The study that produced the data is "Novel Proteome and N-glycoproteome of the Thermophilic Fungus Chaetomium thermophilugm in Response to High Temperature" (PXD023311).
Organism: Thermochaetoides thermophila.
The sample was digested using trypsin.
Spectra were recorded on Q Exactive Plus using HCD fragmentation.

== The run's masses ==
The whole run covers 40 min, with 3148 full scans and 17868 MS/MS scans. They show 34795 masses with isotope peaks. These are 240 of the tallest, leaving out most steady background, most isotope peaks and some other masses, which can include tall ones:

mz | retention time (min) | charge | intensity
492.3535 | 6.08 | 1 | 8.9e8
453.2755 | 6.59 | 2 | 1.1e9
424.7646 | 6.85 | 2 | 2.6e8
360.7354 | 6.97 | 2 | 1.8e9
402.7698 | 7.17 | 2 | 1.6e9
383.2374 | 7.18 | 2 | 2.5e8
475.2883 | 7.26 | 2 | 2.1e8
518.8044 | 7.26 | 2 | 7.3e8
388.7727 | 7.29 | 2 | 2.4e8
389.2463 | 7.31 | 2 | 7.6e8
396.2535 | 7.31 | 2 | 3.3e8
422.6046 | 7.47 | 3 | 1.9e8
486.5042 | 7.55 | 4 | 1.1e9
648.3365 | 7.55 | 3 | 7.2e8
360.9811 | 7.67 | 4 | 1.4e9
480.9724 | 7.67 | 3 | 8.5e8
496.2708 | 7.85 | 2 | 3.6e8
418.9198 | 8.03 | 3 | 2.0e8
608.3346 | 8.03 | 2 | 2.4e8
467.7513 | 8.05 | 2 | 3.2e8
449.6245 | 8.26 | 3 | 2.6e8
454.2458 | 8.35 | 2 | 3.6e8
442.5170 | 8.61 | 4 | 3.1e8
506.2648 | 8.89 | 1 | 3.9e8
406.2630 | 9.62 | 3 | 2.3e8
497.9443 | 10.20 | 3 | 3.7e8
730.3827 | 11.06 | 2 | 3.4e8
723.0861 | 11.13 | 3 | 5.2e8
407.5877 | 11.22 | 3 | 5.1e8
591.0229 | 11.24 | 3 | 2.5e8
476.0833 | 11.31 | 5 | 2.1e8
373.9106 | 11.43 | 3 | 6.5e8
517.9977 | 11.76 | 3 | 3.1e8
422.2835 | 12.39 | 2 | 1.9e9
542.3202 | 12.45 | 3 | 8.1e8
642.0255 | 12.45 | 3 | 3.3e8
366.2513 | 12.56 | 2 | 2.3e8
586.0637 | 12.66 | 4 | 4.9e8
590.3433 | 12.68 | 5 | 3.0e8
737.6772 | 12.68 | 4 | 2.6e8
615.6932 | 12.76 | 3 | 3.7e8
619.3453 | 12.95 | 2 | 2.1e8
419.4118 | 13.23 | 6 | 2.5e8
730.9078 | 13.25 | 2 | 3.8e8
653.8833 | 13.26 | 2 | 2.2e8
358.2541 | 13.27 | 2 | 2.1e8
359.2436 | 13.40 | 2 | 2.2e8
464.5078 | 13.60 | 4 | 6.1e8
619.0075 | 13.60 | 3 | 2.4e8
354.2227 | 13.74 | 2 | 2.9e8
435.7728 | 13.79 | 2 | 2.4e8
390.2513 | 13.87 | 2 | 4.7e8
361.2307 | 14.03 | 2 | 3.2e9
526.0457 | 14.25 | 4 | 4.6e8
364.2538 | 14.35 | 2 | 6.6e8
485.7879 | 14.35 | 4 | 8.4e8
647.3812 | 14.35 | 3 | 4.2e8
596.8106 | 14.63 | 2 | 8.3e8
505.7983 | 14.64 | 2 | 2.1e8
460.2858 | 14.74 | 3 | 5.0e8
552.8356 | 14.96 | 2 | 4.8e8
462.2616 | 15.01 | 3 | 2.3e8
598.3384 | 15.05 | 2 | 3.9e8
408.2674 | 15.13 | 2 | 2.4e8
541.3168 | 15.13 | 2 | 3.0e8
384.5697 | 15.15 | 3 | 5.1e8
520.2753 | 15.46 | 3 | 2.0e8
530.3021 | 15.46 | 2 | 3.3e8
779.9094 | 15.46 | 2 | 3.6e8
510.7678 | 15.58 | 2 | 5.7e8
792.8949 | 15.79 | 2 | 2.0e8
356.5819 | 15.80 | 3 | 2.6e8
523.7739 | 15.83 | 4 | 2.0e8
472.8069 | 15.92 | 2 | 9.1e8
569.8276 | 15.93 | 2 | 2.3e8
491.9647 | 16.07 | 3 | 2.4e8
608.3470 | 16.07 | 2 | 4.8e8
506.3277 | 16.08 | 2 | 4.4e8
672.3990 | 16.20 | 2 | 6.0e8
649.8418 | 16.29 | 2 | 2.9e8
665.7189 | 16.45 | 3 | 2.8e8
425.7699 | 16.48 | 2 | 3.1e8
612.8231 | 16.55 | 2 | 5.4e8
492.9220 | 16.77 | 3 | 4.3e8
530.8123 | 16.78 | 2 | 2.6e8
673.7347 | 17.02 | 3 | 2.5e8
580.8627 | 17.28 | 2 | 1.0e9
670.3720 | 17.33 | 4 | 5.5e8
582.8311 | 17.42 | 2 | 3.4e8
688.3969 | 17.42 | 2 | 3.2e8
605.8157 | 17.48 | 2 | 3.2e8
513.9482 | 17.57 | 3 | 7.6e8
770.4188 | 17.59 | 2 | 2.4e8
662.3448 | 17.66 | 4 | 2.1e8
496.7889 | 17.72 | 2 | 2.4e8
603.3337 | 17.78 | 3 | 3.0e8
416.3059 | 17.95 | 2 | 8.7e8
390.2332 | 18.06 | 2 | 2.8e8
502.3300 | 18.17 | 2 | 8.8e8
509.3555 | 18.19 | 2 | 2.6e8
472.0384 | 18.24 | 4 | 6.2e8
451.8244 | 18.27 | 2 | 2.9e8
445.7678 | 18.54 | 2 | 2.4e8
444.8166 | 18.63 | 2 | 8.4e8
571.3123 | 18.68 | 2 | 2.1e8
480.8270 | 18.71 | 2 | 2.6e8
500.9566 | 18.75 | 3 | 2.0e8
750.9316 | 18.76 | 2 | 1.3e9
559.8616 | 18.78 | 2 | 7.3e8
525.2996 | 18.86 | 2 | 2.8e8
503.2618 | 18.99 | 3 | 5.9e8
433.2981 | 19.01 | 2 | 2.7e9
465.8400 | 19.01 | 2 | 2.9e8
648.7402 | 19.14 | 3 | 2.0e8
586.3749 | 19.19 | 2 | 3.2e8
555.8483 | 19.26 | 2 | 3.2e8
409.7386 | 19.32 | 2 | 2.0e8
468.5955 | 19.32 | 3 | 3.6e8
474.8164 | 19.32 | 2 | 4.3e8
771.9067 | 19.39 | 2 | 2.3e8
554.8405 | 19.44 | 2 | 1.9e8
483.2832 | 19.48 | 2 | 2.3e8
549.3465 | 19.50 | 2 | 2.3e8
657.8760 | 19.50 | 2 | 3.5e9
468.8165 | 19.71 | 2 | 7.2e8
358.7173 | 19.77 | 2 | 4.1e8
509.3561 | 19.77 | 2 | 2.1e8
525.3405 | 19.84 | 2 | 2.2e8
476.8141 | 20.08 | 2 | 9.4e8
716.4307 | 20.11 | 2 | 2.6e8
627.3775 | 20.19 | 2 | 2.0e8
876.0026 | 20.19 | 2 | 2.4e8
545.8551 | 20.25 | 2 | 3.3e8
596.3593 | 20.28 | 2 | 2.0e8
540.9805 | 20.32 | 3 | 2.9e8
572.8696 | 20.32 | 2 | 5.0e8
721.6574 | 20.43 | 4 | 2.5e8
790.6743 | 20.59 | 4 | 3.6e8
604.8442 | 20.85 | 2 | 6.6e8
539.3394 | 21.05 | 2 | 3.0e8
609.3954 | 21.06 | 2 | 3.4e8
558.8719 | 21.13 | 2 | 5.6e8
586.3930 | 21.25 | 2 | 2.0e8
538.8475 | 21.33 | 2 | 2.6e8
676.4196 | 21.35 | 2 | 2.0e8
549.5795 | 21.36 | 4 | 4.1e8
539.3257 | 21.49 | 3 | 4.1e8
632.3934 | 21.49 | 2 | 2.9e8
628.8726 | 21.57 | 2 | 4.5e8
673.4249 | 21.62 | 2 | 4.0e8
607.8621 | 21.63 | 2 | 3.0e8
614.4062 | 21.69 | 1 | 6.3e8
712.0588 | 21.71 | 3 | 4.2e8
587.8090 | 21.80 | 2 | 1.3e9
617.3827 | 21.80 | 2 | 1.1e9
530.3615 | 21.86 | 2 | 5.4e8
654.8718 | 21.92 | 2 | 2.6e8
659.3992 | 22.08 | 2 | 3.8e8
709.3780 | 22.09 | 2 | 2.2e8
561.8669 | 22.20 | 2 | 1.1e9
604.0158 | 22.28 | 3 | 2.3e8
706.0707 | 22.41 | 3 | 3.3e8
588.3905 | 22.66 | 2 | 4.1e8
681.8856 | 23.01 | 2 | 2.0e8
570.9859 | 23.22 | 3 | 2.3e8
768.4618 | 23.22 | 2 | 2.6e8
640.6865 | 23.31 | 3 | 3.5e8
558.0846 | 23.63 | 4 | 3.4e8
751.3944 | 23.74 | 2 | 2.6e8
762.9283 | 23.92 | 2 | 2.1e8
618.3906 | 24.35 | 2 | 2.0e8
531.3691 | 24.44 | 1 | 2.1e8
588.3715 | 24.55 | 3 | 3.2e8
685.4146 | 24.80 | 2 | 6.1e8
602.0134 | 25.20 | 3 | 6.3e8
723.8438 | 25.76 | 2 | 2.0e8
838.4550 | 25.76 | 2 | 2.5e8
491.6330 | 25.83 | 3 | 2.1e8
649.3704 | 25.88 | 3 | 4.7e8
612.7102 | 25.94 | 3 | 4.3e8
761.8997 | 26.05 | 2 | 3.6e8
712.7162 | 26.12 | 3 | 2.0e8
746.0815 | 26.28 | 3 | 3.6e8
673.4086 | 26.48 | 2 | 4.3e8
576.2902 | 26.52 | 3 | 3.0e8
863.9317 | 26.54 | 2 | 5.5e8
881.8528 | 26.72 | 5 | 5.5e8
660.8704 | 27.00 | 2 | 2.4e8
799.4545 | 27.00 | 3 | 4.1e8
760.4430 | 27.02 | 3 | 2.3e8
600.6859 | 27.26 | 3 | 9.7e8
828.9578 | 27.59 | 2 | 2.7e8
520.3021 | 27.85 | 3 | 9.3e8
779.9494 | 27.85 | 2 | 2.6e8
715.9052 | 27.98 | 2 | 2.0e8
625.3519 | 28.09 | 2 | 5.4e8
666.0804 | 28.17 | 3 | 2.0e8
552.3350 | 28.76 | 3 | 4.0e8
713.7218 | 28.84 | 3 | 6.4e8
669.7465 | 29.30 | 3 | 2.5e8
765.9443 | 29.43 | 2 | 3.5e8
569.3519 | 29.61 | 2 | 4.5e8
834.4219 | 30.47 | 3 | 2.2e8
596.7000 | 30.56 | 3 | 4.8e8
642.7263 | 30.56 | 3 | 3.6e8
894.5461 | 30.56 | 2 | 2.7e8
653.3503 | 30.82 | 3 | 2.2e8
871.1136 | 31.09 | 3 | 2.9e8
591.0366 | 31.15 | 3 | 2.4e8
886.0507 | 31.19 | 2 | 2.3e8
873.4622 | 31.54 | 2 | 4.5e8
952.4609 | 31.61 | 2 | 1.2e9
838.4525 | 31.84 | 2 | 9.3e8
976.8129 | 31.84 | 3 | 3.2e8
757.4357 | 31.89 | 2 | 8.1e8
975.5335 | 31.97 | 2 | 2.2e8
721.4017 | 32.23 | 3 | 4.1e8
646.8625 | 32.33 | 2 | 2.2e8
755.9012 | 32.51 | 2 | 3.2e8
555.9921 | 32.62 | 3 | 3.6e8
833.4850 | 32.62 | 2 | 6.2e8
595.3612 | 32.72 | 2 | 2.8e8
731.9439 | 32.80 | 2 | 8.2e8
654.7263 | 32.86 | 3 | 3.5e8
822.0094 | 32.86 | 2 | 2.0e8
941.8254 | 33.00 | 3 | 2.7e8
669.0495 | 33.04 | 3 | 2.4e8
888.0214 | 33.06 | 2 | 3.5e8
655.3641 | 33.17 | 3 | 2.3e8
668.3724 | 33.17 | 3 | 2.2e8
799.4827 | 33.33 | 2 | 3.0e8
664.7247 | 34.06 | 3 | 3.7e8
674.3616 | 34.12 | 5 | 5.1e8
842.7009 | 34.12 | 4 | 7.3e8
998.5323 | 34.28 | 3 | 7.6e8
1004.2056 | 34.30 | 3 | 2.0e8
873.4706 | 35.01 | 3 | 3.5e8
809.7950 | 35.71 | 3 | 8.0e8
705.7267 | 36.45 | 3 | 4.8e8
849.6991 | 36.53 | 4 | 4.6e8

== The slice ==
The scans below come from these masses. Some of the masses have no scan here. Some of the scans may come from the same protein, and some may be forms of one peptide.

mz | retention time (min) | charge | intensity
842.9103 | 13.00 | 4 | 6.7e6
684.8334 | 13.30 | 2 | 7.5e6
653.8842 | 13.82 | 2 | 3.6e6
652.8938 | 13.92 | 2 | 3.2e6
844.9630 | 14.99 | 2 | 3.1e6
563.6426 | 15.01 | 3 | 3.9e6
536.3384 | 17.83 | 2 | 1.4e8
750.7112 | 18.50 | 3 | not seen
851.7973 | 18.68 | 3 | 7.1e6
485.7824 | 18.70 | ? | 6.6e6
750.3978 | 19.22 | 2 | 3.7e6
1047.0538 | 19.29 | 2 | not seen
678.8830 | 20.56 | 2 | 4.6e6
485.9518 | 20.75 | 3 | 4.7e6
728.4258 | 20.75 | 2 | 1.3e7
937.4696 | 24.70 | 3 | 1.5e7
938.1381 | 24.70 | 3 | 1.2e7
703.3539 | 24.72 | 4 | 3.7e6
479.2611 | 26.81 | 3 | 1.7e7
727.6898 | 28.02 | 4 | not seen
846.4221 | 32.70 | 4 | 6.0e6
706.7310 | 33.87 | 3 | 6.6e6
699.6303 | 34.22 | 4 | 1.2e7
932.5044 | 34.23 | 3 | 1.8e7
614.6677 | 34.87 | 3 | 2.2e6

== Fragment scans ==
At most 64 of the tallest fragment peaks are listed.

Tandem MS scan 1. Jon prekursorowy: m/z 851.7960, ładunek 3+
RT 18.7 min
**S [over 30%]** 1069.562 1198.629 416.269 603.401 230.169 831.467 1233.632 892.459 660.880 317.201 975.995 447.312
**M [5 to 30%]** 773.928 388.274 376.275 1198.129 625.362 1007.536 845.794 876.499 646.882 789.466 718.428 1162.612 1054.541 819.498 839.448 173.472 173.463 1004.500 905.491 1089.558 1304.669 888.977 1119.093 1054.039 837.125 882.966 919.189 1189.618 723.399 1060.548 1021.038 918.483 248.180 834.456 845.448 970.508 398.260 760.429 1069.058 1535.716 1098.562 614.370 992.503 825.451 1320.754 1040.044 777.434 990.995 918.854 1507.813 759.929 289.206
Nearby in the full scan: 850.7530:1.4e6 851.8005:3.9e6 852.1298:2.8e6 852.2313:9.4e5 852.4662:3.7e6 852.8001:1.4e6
Peak identities: 1069.562 [y16++], 416.269 [b2+], 603.401 [y4+], 230.169 [tag ion], 831.467 [y12++], 1233.632 [y10+], 892.459 [b6+], 660.880 [b8++], 317.201 [b1+], 975.995 [b14++], 447.312 [y2+], 773.928 [b10++], 388.274 [a2+], 376.275 [y1+], 625.362 [b7++], 1007.536 [y8+], 845.794 [p-H2O+++], 876.499 [y7+], 789.466 [y6+], 718.428 [y5+], 1054.541 [b16++ 13C], 839.448 [b11++], 1004.500 [b15++], 905.491 [internal PTYDK(tmt)A], 1089.558 [b17++], 1304.669 [y11+], 888.977 [y13++], 1119.093 [y17++], 1054.039 [b16++], 882.966 [b12++], 1060.548 [y16-H2O++], 1021.038 [y15++], 918.483 [b13++], 834.456 [internal PTYDK(tmt)], 970.508 [y14++], 398.260 [b2-H2O+], 614.370 [b4+], 1320.754 [b8+], 777.434 [b5+], 289.206 [a1+]
ID: (tmt)-SVPTYDK(tmt)APEMSADGVAK(tmt)
Reliability: 99%

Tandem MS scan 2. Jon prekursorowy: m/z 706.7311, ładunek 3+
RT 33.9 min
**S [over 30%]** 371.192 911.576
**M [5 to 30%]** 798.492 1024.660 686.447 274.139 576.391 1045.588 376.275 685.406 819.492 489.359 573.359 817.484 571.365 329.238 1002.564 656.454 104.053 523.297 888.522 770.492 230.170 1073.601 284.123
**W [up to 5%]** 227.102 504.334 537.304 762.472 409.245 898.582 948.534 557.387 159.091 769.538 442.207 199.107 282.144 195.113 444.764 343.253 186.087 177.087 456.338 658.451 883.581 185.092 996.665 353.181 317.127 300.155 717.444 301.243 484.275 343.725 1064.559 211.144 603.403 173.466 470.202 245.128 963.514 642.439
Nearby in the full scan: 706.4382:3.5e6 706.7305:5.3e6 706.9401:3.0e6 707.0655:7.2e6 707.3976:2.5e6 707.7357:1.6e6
Peak identities: 686.447 [b4+], 576.391 [y3+], 1045.588 [y7+], 376.275 [y1+], 819.492 [y5+], 489.359 [y2+], 573.359 [b3+], 817.484 [b5+], 329.238 [b1+], 1002.564 [b7+], 104.053 [immonium M], 523.297 [y7++], 888.522 [b6+], 230.170 [tag ion], 1073.601 [b8+], 284.123 [internal PEG], 762.472 [y4+], 948.534 [y6+], 159.091 [immonium W], 658.451 [a4+], 317.127 [internal MAN], 301.243 [a1+], 470.202 [internal PEGW]
ID: (tmt)-VPFIMANAPEGWSLK(tmt)
Reliability: 99%

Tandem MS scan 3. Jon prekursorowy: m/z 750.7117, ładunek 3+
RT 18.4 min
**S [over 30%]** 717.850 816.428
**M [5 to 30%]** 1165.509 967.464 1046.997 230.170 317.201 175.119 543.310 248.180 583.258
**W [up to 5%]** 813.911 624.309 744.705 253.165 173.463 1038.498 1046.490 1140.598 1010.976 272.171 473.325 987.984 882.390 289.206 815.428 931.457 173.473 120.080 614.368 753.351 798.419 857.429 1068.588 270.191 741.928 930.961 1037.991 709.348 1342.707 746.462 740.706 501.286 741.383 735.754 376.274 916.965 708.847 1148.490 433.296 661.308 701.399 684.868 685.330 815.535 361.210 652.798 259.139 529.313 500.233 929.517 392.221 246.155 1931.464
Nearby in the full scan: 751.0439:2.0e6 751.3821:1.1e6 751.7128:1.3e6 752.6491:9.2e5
Peak identities: 717.850 [y12++], 816.428 [b6+], 1165.509 [y10+], 967.464 [y17++], 230.170 [tag ion], 317.201 [b1+], 175.119 [y1+], 543.310 [b8++], 583.258 [y10++], 813.911 [b13++], 624.309 [y5+], 744.705 [p-H2O+++], 1038.498 [b17++], 987.984 [b16++], 882.390 [y7+], 289.206 [a1+], 931.457 [b15++ 13C], 120.080 [immonium F], 614.368 [b4+], 753.351 [y6+], 798.419 [b6-H2O+], 857.429 [b14++], 1068.588 [b8-NH3+], 270.191 [internal IR], 930.961 [b15++], 709.348 [y12-H2O++ 13C], 501.286 [b3+], 708.847 [y12-H2O++], 1148.490 [y10-NH3+], 661.308 [y11++], 701.399 [b5+], 684.868 [b11++], 652.798 [y11-NH3++], 259.139 [y2-NH3+], 500.233 [internal PSLSD], 929.517 [b7+]
ID: (tmt)-SPSLSDIRPGEEESFNTR
Reliability: 99%

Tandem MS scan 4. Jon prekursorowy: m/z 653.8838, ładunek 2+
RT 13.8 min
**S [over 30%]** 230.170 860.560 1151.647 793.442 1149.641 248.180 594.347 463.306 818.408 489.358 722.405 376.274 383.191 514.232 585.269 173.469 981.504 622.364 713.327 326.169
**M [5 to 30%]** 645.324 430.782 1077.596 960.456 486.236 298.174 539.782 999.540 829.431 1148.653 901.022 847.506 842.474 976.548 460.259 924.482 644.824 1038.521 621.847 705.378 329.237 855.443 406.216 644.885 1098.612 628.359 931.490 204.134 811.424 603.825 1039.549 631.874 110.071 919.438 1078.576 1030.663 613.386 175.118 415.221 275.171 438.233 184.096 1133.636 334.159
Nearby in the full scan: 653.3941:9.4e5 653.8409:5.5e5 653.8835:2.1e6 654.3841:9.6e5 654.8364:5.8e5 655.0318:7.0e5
Peak identities: 230.170 [tag ion], 818.408 [b6+], 489.358 [y2+], 376.274 [y1+], 847.506 [y6+], 976.548 [y7+], 460.259 [b2+], 931.490 [b7+]
ID: (tmt)-TEAATDLK(tmt)
Reliability: 90%

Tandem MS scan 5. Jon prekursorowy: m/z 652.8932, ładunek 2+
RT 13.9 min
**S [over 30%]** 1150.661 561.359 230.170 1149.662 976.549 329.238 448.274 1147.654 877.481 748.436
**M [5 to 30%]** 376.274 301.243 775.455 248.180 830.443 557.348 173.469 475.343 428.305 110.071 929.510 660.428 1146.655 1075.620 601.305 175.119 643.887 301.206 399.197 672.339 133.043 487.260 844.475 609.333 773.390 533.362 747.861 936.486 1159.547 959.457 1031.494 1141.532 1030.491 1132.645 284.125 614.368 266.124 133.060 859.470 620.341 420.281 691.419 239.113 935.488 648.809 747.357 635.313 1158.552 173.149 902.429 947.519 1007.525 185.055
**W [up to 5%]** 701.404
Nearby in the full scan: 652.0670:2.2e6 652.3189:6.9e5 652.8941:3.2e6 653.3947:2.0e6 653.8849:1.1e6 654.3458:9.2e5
Peak identities: 230.170 [tag ion], 976.549 [y7+], 329.238 [b1+], 877.481 [y6+], 748.436 [y5+], 376.274 [y1+], 301.243 [a1+], 830.443 [b6+], 557.348 [b3+], 475.343 [y2+], 428.305 [b2+], 929.510 [b7+], 643.887 [p-H2O++], 614.368 [b4+], 859.470 [y6-H2O+], 691.419 [y4+], 701.404 [b5+]
ID: (tmt)-VVEGSEVK(tmt)
Reliability: 99%

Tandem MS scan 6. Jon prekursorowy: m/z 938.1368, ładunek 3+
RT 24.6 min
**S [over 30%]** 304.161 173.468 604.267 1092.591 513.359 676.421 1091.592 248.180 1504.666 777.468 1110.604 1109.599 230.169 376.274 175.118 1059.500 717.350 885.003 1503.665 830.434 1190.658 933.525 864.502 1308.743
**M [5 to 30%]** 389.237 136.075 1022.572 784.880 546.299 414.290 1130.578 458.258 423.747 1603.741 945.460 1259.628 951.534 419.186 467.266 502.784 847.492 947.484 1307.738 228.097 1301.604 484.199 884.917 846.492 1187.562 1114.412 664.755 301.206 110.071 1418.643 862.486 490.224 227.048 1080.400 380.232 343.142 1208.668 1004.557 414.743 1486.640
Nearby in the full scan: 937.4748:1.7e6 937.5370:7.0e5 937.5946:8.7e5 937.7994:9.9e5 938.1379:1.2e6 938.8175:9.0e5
Peak identities: 304.161 [y2+], 604.267 [y5+], 1092.591 [b9-H2O+ 13C], 513.359 [b3+], 676.421 [b4+], 1091.592 [b9-H2O+], 1504.666 [y13+ 13C], 777.468 [b5+], 1110.604 [b9+ 13C], 1109.599 [b9+], 230.169 [tag ion], 175.118 [y1+], 1059.500 [y9+], 717.350 [y6+], 1503.665 [y13+], 830.434 [y7+], 1190.658 [b10-H2O+], 933.525 [b7-H2O+], 864.502 [b6+], 1308.743 [b11+ 13C], 136.075 [immonium Y], 1022.572 [b8+], 414.290 [b2+], 945.460 [y8+], 951.534 [b7+], 419.186 [y3+], 847.492 [b6-H2O+ 13C], 1307.738 [b11+], 1301.604 [y11+], 846.492 [b6-H2O+], 1187.562 [y10+], 301.206 [b1+], 490.224 [y4+], 1208.668 [b10+], 1004.557 [b8-H2O+], 1486.640 [y13-NH3+]
ID: (tmt)-ALVYTSSASVVSDNQNDLINADER isolated at M+2
Reliability: 99%

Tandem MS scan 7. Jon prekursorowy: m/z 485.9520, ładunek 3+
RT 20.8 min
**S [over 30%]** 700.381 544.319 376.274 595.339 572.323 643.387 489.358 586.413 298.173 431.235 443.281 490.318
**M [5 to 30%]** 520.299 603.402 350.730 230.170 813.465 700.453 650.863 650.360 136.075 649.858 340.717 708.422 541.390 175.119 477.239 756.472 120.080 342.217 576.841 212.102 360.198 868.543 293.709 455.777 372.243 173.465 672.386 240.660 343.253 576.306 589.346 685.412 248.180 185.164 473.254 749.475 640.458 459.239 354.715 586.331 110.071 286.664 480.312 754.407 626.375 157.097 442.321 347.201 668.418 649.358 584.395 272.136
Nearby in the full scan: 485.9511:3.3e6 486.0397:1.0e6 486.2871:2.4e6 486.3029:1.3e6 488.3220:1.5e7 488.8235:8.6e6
Peak identities: 700.381 [b5+], 544.319 [y5+], 572.323 [b4+], 643.387 [y6+], 431.235 [y4+], 443.281 [b3+], 230.170 [tag ion], 813.465 [b6+], 175.119 [y1+], 756.472 [y7+], 360.198 [y3+], 372.243 [b2+], 672.386 [a5+], 272.136 [y2-NH3+]
ID: (tmt)-AAAEQIVLAANR
Reliability: 99%

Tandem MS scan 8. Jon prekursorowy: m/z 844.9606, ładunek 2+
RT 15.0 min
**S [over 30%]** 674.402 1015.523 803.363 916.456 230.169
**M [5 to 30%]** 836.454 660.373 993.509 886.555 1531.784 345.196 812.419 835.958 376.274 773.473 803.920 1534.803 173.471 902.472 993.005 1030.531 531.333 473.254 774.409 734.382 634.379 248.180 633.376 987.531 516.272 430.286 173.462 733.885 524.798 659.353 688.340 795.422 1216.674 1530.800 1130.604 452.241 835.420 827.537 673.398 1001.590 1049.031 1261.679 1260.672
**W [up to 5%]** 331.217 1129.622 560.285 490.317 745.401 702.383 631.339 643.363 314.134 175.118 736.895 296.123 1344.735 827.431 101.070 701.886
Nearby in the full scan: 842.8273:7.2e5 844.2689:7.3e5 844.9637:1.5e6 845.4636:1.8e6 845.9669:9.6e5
Peak identities: 674.402 [y4+], 1015.523 [b7+], 803.363 [b5+], 916.456 [b6+], 230.169 [tag ion], 836.454 [p-NH3++], 886.555 [y6+], 345.196 [b1+], 835.958 [p-H2O++], 376.274 [y1+], 773.473 [y5+], 473.254 [b2+], 987.531 [a7+], 688.340 [b4+], 1216.674 [y9+], 1001.590 [y7+], 560.285 [b3+], 490.317 [y2+], 1344.735 [y10+], 101.070 [immonium Q]
ID: (tmt)-DQSQDLVPSNK(tmt)
Reliability: 99%

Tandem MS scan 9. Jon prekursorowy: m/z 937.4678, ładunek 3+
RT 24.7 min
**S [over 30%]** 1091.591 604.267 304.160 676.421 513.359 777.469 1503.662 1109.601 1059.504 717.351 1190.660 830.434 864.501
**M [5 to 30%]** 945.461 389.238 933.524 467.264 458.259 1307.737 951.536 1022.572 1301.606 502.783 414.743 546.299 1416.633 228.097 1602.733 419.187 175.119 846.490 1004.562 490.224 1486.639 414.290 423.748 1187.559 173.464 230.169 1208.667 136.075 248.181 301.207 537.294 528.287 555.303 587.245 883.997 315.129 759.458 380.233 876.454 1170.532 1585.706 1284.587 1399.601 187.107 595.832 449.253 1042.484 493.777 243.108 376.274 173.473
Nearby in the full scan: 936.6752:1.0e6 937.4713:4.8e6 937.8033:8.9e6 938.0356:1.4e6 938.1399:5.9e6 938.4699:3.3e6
Peak identities: 1091.591 [b9-H2O+], 604.267 [y5+], 304.160 [y2+], 676.421 [b4+], 513.359 [b3+], 777.469 [b5+], 1503.662 [y13+], 1109.601 [b9+], 1059.504 [y9+], 717.351 [y6+], 1190.660 [b10-H2O+], 830.434 [y7+], 864.501 [b6+], 945.461 [y8+], 933.524 [b7-H2O+], 1307.737 [b11+], 951.536 [b7+], 1022.572 [b8+], 1301.606 [y11+], 1416.633 [y12+], 1602.733 [y14+], 419.187 [y3+], 175.119 [y1+], 846.490 [b6-H2O+], 1004.562 [b8-H2O+], 490.224 [y4+], 1486.639 [y13-NH3+], 414.290 [b2+], 1187.559 [y10+], 230.169 [tag ion], 1208.667 [b10+], 136.075 [immonium Y], 301.207 [b1+], 587.245 [y5-NH3+], 759.458 [b5-H2O+], 1170.532 [y10-NH3+], 1585.706 [y14-NH3+], 1284.587 [y11-NH3+], 1399.601 [y12-NH3+], 187.107 [internal SV], 1042.484 [y9-NH3+], 243.108 [internal NQ]
ID: (tmt)-ALVYTSSASVVSDNQNDLINADER
Reliability: 99%

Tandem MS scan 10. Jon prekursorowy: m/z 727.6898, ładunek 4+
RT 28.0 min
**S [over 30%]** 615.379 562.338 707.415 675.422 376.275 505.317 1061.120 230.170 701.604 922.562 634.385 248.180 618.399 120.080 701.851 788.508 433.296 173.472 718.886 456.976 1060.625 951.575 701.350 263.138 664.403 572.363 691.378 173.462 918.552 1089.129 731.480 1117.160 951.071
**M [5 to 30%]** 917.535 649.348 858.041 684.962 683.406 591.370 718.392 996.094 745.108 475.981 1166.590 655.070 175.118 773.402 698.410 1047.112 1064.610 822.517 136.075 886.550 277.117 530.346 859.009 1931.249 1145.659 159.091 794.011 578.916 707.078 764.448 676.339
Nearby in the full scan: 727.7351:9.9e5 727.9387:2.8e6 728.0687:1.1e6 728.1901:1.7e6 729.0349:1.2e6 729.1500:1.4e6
Peak identities: 615.379 [b10+++], 562.338 [y2+], 707.415 [b12+++], 675.422 [y3+], 376.275 [y1+], 1061.120 [b12++ 13C], 230.170 [tag ion], 922.562 [b10++], 120.080 [immonium F], 788.508 [y4+], 456.976 [b6+++], 1060.625 [b12++], 664.403 [b11+++], 572.363 [b9+++], 1117.160 [b13++], 858.041 [b9++], 684.962 [b6++], 996.094 [b11++], 745.108 [b13+++], 1064.610 [y6+], 277.117 [internal EF], 794.011 [b8++], 578.916 [b4++]
ID: (tmt)-K(tmt)VLK(tmt)PDAFQEFELIE(cam)K(tmt)
Reliability: 55%
Not ruled out: (tmt)-K(tmt)VLK(tmt)PDAFQEFE(cam)LIEK(tmt) (prob. 15%)

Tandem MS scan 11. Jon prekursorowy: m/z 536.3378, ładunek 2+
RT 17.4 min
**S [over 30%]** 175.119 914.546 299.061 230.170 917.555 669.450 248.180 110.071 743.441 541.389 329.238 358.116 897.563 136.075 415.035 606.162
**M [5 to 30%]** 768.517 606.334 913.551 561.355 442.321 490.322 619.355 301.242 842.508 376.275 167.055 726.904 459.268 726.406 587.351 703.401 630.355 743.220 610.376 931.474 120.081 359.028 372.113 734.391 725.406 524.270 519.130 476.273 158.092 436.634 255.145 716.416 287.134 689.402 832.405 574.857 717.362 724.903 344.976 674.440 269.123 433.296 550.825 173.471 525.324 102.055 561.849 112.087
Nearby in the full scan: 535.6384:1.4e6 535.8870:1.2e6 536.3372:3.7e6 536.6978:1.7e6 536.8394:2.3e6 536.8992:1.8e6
Peak identities: 175.119 [y1+], 230.170 [tag ion], 669.450 [b4+], 743.441 [y6+], 541.389 [b3+], 329.238 [b1+], 897.563 [b6+], 768.517 [b5+], 442.321 [b2+], 301.242 [a1+], 726.406 [y6-NH3+], 630.355 [y5+], 158.092 [y1-NH3+], 287.134 [y2-NH3+], 102.055 [immonium E], 112.087 [immonium R-NH3]
ID: (tmt)-VLVQVER
Reliability: 99%

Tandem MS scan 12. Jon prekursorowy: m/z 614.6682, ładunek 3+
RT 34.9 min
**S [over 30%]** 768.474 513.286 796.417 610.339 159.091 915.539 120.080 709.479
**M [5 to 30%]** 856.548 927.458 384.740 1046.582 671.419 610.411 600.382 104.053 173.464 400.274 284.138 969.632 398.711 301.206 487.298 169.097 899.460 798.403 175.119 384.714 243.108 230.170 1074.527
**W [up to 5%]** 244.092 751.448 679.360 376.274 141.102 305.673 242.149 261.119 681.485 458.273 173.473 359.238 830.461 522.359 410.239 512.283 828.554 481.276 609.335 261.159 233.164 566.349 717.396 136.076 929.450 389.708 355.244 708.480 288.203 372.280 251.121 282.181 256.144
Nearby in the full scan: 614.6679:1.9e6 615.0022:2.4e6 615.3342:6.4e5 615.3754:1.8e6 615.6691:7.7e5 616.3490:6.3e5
Peak identities: 768.474 [y7+], 513.286 [b3+], 796.417 [b5+], 610.339 [b4+], 159.091 [immonium W], 915.539 [y8+], 120.080 [immonium F], 927.458 [b6+], 384.740 [y7++], 1046.582 [y9+], 671.419 [y6+], 600.382 [y5+], 104.053 [immonium M], 284.138 [internal PW], 301.206 [b1+], 487.298 [y4+], 169.097 [internal PA], 899.460 [a6+], 175.119 [y1+], 230.170 [tag ion], 1074.527 [b7+], 751.448 [y7-NH3+], 141.102 [internal PA-CO], 242.149 [internal LQ], 458.273 [y8++], 359.238 [y3+], 410.239 [internal PALQ], 481.276 [internal PALQA], 288.203 [y2+], 282.181 [internal PAL], 256.144 [internal PW-CO]
ID: (tmt)-APDPWMFPALQALR
Reliability: 99%

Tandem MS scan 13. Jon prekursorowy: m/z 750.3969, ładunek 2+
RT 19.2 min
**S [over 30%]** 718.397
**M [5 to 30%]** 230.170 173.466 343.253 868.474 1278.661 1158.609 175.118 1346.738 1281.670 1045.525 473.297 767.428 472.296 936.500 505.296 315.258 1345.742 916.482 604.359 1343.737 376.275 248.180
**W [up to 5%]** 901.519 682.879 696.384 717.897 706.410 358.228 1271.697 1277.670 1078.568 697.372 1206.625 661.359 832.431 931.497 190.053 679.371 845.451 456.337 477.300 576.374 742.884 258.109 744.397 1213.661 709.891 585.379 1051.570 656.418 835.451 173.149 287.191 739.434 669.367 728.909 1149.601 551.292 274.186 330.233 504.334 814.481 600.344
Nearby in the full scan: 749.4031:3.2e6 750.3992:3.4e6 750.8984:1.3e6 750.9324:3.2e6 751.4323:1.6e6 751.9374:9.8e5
Peak identities: 718.397 [p-CH4SO++], 230.170 [tag ion], 868.474 [b6+], 175.118 [y1+], 767.428 [b5+], 505.296 [b3+], 604.359 [b4+], 358.228 [b2+], 1078.568 [y9-CH4SO+], 832.431 [y7-CH4SO+], 931.497 [y8-CH4SO+], 477.300 [a3+], 287.191 [b1+], 739.434 [a5+], 669.367 [y6-CH4SO+], 1149.601 [y10-CH4SO+], 274.186 [y2+], 330.233 [a2+]
ID: (tmt)-GAFVYTPNM(ox)VR
Reliability: 90%
Apparently also in the isolation window: (tmt)-LIEATGSPSGAIR, charge 2, m/z 750.93; its peaks: 456.337 [b2+], 585.379 [b3+], 600.344 [y6+], 656.418 [b4+], 744.397 [y8+], 814.481 [b6+], 845.451 [y9+], 901.519 [b7+], 916.482 [y10+], 1045.525 [y11+], 1158.609 [y12+], 1213.661 [b11+]

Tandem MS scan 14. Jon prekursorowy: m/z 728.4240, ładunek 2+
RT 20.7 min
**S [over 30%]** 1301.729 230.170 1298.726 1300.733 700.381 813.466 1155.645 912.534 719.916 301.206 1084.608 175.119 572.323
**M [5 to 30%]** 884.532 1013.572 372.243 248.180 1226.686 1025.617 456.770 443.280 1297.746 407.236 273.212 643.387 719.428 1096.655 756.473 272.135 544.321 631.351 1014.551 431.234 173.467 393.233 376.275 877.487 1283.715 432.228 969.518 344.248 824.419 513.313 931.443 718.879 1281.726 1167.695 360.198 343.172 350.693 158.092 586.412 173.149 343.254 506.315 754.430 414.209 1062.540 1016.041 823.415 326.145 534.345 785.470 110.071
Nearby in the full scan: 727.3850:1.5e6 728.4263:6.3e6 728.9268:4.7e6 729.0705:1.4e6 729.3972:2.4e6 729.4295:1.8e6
Same neutral mass as scan 7, at another charge and at about the same time. The peaks in common include scan 7's b5+, b6+, y1+, y3+, y4+, y5+, y6+ and y7+.
Peak identities: 230.170 [tag ion], 700.381 [b5+], 813.466 [b6+], 1155.645 [y11+], 912.534 [b7+], 719.916 [p-NH3++], 301.206 [b1+], 1084.608 [y10+], 175.119 [y1+], 572.323 [b4+], 884.532 [y8+], 1013.572 [y9+], 372.243 [b2+], 1025.617 [b8+], 443.280 [b3+], 273.212 [a1+], 643.387 [y6+], 1096.655 [b9+], 756.473 [y7+], 272.135 [y2-NH3+], 544.321 [y5+], 431.234 [y4+], 344.248 [a2+], 1281.726 [b11+], 1167.695 [b10+], 360.198 [y3+], 343.172 [y3-NH3+], 158.092 [y1-NH3+], 414.209 [y4-NH3+], 785.470 [a6+]
ID: (tmt)-AAAEQIVLAANR
Reliability: 99%

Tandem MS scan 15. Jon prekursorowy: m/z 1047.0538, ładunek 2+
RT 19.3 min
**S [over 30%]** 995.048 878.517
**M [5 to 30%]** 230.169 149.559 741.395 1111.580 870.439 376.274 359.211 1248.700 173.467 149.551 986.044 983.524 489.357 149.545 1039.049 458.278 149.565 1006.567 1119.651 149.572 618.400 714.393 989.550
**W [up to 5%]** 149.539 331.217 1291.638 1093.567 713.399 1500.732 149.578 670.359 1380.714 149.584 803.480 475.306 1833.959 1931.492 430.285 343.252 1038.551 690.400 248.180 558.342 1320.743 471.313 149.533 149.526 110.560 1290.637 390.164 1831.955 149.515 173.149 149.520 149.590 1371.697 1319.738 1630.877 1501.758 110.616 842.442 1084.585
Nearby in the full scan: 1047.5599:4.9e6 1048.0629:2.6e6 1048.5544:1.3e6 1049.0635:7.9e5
Peak identities: 230.169 [tag ion], 376.274 [y1+], 983.524 [b7-H2O+], 714.393 [b4+], 803.480 [y5+], 343.252 [b1+], 1038.551 [p-NH3++], 690.400 [y4+], 471.313 [b2+], 1290.637 [b10+]
ID: (tmt)-LQQDSLSSSDLGQEK(tmt)
Reliability: 80%

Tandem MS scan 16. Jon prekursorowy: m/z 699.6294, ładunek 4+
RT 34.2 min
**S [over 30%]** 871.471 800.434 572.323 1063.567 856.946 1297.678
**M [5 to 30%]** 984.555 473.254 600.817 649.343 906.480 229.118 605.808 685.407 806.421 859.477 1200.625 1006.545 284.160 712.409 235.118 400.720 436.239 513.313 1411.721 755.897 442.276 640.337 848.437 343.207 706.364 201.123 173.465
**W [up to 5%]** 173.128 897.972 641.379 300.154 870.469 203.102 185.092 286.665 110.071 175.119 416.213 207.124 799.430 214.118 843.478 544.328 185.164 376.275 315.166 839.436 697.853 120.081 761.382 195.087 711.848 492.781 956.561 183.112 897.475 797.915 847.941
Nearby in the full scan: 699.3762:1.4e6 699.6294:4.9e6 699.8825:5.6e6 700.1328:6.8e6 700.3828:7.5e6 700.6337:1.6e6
Peak identities: 871.471 [b6+], 800.434 [b5+], 572.323 [b3+], 1063.567 [y10+], 856.946 [y16++], 1297.678 [y12+], 984.555 [b7+], 473.254 [b2+], 600.817 [y11++], 649.343 [y12++], 906.480 [y17++], 229.118 [internal EV], 685.407 [b4+], 806.421 [y15++], 859.477 [y8+], 1200.625 [y11+], 1006.545 [y9+], 712.409 [y7+], 235.118 [internal PH], 513.313 [y5+], 1411.721 [y13+], 755.897 [y14++], 442.276 [y4+], 848.437 [y16-NH3++], 706.364 [y13++], 201.123 [internal VT], 173.128 [internal VT-CO], 897.972 [y17-NH3++], 300.154 [internal IDA], 203.102 [internal TT], 185.092 [internal TT-H2O], 110.071 [immonium H], 175.119 [y1+], 416.213 [internal TTVN], 207.124 [internal PH-CO], 214.118 [internal VN], 843.478 [a6+], 544.328 [a3+], 315.166 [internal TVN], 697.853 [y13-NH3++], 120.081 [immonium F], 195.087 [internal HG], 956.561 [a7+], 183.112 [internal VT-H2O], 897.475 [y17-H2O++], 797.915 [y15-NH3++], 847.941 [y16-H2O++]
ID: (tmt)-NEVIDAIVTTVNPHGFFAQAGPLR
Reliability: 99%

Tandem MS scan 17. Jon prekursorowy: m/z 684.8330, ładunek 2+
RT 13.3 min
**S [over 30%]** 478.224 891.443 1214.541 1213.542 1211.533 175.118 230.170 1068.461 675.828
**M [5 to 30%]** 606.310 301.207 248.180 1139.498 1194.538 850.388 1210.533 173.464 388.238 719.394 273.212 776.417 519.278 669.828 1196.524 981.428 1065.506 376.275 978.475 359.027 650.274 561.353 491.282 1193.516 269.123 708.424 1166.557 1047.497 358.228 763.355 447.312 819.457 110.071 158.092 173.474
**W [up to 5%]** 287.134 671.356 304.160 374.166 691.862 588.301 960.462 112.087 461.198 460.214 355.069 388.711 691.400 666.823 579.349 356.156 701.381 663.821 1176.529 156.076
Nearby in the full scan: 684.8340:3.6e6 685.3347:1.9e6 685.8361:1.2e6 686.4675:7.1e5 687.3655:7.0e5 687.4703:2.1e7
Peak identities: 478.224 [y4+], 891.443 [b7+], 175.118 [y1+], 230.170 [tag ion], 1068.461 [y10+], 675.828 [p-H2O++], 606.310 [b4+], 301.207 [b1+], 1194.538 [b10+], 850.388 [y8+], 388.238 [b2+], 719.394 [b5+], 273.212 [a1+], 776.417 [b6+], 519.278 [b3+], 981.428 [y9+], 1065.506 [b9+], 978.475 [b8+], 650.274 [y6+], 491.282 [a3+], 1166.557 [a10+], 1047.497 [b9-H2O+], 763.355 [y7+], 158.092 [y1-NH3+], 287.134 [y2-NH3+], 304.160 [y2+], 374.166 [y3-NH3+], 588.301 [b4-H2O+], 960.462 [b8-H2O+], 112.087 [immonium R-NH3], 461.198 [y4-NH3+], 460.214 [y4-H2O+], 691.400 [a5+], 701.381 [b5-H2O+], 1176.529 [b10-H2O+]
ID: (tmt)-ASMSLGDSSER
Reliability: 99%

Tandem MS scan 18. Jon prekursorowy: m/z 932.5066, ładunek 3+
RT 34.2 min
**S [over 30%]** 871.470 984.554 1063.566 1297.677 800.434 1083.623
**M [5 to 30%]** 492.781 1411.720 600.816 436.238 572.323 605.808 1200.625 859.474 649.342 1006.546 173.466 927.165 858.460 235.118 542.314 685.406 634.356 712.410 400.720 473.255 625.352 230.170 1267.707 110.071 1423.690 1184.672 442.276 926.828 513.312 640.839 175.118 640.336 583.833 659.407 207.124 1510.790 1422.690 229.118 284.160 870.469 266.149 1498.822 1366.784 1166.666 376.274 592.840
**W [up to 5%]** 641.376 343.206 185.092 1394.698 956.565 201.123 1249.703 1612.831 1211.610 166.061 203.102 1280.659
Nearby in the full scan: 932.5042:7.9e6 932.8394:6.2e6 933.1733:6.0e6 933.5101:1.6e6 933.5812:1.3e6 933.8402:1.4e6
Same neutral mass as scan 16, at another charge and at about the same time. Recurring here: that scan's y8+, y9+, y10+, y11+, y11++, y12+, y12++ and y13+.
Peak identities: 871.470 [b6+], 984.554 [b7+], 1063.566 [y10+], 1297.677 [y12+], 800.434 [b5+], 1083.623 [b8+], 1411.720 [y13+], 600.816 [y11++], 572.323 [b3+], 1200.625 [y11+], 859.474 [y8+], 649.342 [y12++], 1006.546 [y9+], 927.165 [p-NH3+++ 13C], 858.460 [b14-NH3++], 235.118 [internal PH], 685.406 [b4+], 712.410 [y7+], 473.255 [b2+], 230.170 [tag ion], 1267.707 [b10-H2O+], 110.071 [immonium H], 1184.672 [b9+], 442.276 [y4+], 926.828 [p-NH3+++], 513.312 [y5+], 175.118 [y1+], 207.124 [internal PH-CO], 1510.790 [y14+], 229.118 [internal EV], 1498.822 [b12+], 1366.784 [b11-H2O+], 1166.666 [b9-H2O+], 641.376 [y6+], 185.092 [internal TT-H2O], 1394.698 [y13-NH3+], 956.565 [a7+], 201.123 [internal VT], 203.102 [internal TT], 1280.659 [y12-NH3+]
ID: (tmt)-NEVIDAIVTTVNPHGFFAQAGPLR
Reliability: 99%

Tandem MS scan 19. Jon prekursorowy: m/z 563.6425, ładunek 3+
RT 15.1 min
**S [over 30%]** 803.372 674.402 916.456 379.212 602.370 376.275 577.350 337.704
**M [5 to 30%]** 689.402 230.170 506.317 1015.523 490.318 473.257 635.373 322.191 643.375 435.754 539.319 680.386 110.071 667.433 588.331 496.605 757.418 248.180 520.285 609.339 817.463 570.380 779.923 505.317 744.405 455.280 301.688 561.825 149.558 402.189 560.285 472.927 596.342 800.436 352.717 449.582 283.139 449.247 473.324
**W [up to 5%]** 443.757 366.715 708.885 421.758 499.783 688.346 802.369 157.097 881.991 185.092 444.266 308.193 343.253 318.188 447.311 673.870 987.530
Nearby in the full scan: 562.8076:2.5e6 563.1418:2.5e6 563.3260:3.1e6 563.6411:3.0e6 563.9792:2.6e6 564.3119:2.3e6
The same neutral mass as scan 8, in a different charge state and at about the same time. Shared peaks include scan 8's b3+, b4+, b5+, b6+, b7+, y1+, y2+ and y4+.
Peak identities: 803.372 [b5+], 674.402 [y4+], 916.456 [b6+], 376.275 [y1+], 577.350 [y3+], 337.704 [y4++], 230.170 [tag ion], 1015.523 [b7+], 490.318 [y2+], 473.257 [b2+], 560.285 [b3+], 688.346 [b4+], 157.097 [internal PS-CO], 185.092 [internal PS], 987.530 [a7+]
ID: (tmt)-DQSQDLVPSNK(tmt)
Reliability: 99%
Apparently also in the isolation window: (tmt)-LYHNLQSPEK(tmt), charge 3, m/z 562.99; its peaks: 505.317 [y2+], 506.317 [b2+], 602.370 [y3+], 643.375 [b3+], 689.402 [y4+], 757.418 [b4+], 817.463 [y5+]

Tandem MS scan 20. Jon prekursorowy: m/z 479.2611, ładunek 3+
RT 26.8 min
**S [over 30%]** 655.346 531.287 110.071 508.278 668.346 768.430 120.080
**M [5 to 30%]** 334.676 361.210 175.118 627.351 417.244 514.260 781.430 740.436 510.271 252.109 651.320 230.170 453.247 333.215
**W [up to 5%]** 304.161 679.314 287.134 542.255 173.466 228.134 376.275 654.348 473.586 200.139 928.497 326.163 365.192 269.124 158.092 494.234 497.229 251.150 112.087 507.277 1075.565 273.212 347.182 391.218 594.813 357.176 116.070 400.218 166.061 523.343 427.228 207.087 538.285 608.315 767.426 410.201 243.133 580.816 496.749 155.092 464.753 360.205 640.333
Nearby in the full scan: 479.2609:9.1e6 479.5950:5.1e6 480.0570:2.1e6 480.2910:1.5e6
Peak identities: 655.346 [b3+], 531.287 [y4+], 110.071 [immonium H], 508.278 [b2+], 668.346 [y5+], 768.430 [b4+], 120.080 [immonium F], 334.676 [y5++], 361.210 [b1+], 175.118 [y1+], 627.351 [a3+], 417.244 [y3+], 514.260 [y4-NH3+], 781.430 [y6+], 740.436 [a4+], 510.271 [b6++], 252.109 [internal HN], 651.320 [y5-NH3+], 230.170 [tag ion], 453.247 [b5++], 333.215 [a1+], 304.161 [y2+], 287.134 [y2-NH3+], 228.134 [internal NL], 473.586 [p-NH3+++], 200.139 [internal NL-CO], 928.497 [y7+], 326.163 [y5-NH3++], 365.192 [internal LHN], 158.092 [y1-NH3+], 494.234 [internal HNLE], 251.150 [internal LH], 112.087 [immonium R-NH3], 1075.565 [y8+], 391.218 [y6++], 357.176 [internal NLE], 400.218 [y3-NH3+], 538.285 [y8++], 243.133 [internal LE], 464.753 [y7++]
ID: (tmt)-MFFLHNLER
Reliability: 99%

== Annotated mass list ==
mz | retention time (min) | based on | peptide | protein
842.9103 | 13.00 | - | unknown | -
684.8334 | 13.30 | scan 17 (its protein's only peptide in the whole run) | (tmt)-ASMSLGDSSER | Putative GTPase-activating protein (G0SFI1) (rests on one peptide)
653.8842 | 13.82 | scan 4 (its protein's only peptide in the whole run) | (tmt)-TEAATDLK(tmt) | Superkiller protein 3 (G0S2E1) (rests on one peptide)
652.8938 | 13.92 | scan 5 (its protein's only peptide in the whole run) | (tmt)-VVEGSEVK(tmt) | Uncharacterized protein (G0SG43) (rests on one peptide)
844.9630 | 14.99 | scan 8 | (tmt)-DQSQDLVPSNK(tmt) | 2,3-bisphosphoglycerate-independent phosphoglycerate mutase (G0S293)
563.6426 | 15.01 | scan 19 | (tmt)-DQSQDLVPSNK(tmt) | 2,3-bisphosphoglycerate-independent phosphoglycerate mutase (G0S293)
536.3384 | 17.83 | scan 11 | (tmt)-VLVQVER | Hydroxyacyl-thioester dehydratase-like protein (G0S4H8)
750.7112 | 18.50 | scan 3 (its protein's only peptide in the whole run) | (tmt)-SPSLSDIRPGEEESFNTR | NIPSNAP domain-containing protein (G0S0N9) (rests on one peptide)
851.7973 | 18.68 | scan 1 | (tmt)-SVPTYDK(tmt)APEMSADGVAK(tmt) | 2,3-bisphosphoglycerate-independent phosphoglycerate mutase (G0S293)
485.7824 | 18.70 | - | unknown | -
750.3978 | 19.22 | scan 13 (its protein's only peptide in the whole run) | (tmt)-GAFVYTPNM(ox)VR | NADH-cytochrome b5 reductase (G0S4G1) (rests on one peptide)
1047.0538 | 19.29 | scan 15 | (tmt)-LQQDSLSSSDLGQEK(tmt) (uncertain) | Hydroxyacyl-thioester dehydratase-like protein (G0S4H8), if the peptide is right
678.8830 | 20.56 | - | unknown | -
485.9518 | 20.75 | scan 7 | (tmt)-AAAEQIVLAANR | Sterol-4-alpha-carboxylate 3-dehydrogenase ERG26, decarboxylating (G0S0C5)
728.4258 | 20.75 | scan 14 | (tmt)-AAAEQIVLAANR | Sterol-4-alpha-carboxylate 3-dehydrogenase ERG26, decarboxylating (G0S0C5)
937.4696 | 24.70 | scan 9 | (tmt)-ALVYTSSASVVSDNQNDLINADER | Sterol-4-alpha-carboxylate 3-dehydrogenase ERG26, decarboxylating (G0S0C5)
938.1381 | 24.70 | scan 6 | (tmt)-ALVYTSSASVVSDNQNDLINADER isolated at M+2 | Sterol-4-alpha-carboxylate 3-dehydrogenase ERG26, decarboxylating (G0S0C5)
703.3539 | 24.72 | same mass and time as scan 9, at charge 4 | (tmt)-ALVYTSSASVVSDNQNDLINADER | Sterol-4-alpha-carboxylate 3-dehydrogenase ERG26, decarboxylating (G0S0C5)
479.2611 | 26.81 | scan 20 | (tmt)-MFFLHNLER | DNA-directed RNA polymerase subunit (G0S099)
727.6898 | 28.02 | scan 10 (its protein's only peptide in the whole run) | (tmt)-K(tmt)VLK(tmt)PDAFQEFELIE(cam)K(tmt) (uncertain) | NADH-cytochrome b5 reductase (G0S4G1), if the peptide is right (rests on one peptide)
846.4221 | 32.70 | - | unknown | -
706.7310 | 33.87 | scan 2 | (tmt)-VPFIMANAPEGWSLK(tmt) | 2,3-bisphosphoglycerate-independent phosphoglycerate mutase (G0S293)
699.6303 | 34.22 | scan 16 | (tmt)-NEVIDAIVTTVNPHGFFAQAGPLR | DNA-directed RNA polymerase subunit (G0S099)
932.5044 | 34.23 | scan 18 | (tmt)-NEVIDAIVTTVNPHGFFAQAGPLR | DNA-directed RNA polymerase subunit (G0S099)
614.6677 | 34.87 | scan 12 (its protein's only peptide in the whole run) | (tmt)-APDPWMFPALQALR | Uncharacterized protein (G0SEG3) (rests on one peptide)

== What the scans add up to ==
- Scans 1, 2, 8 and 19: 3 peptides of 2,3-bisphosphoglycerate-independent phosphoglycerate mutase (CTHT_0016420, G0S293, Chaetomium thermophilum). These scans cover residues 357-385 and 471-485 of its 519 residues.
- Scans 6, 7, 9 and 14: 2 peptides of Sterol-4-alpha-carboxylate 3-dehydrogenase ERG26, decarboxylating (CTHT_0009530, G0S0C5, Chaetomium thermophilum). These scans cover residues 121-144 and 162-173 of its 374 residues.
- Scans 16, 18 and 20: 2 peptides of DNA-directed RNA polymerase subunit (CTHT_0009270, G0S099, Chaetomium thermophilum). These scans cover residues 1-9 and 81-104 of its 171 residues.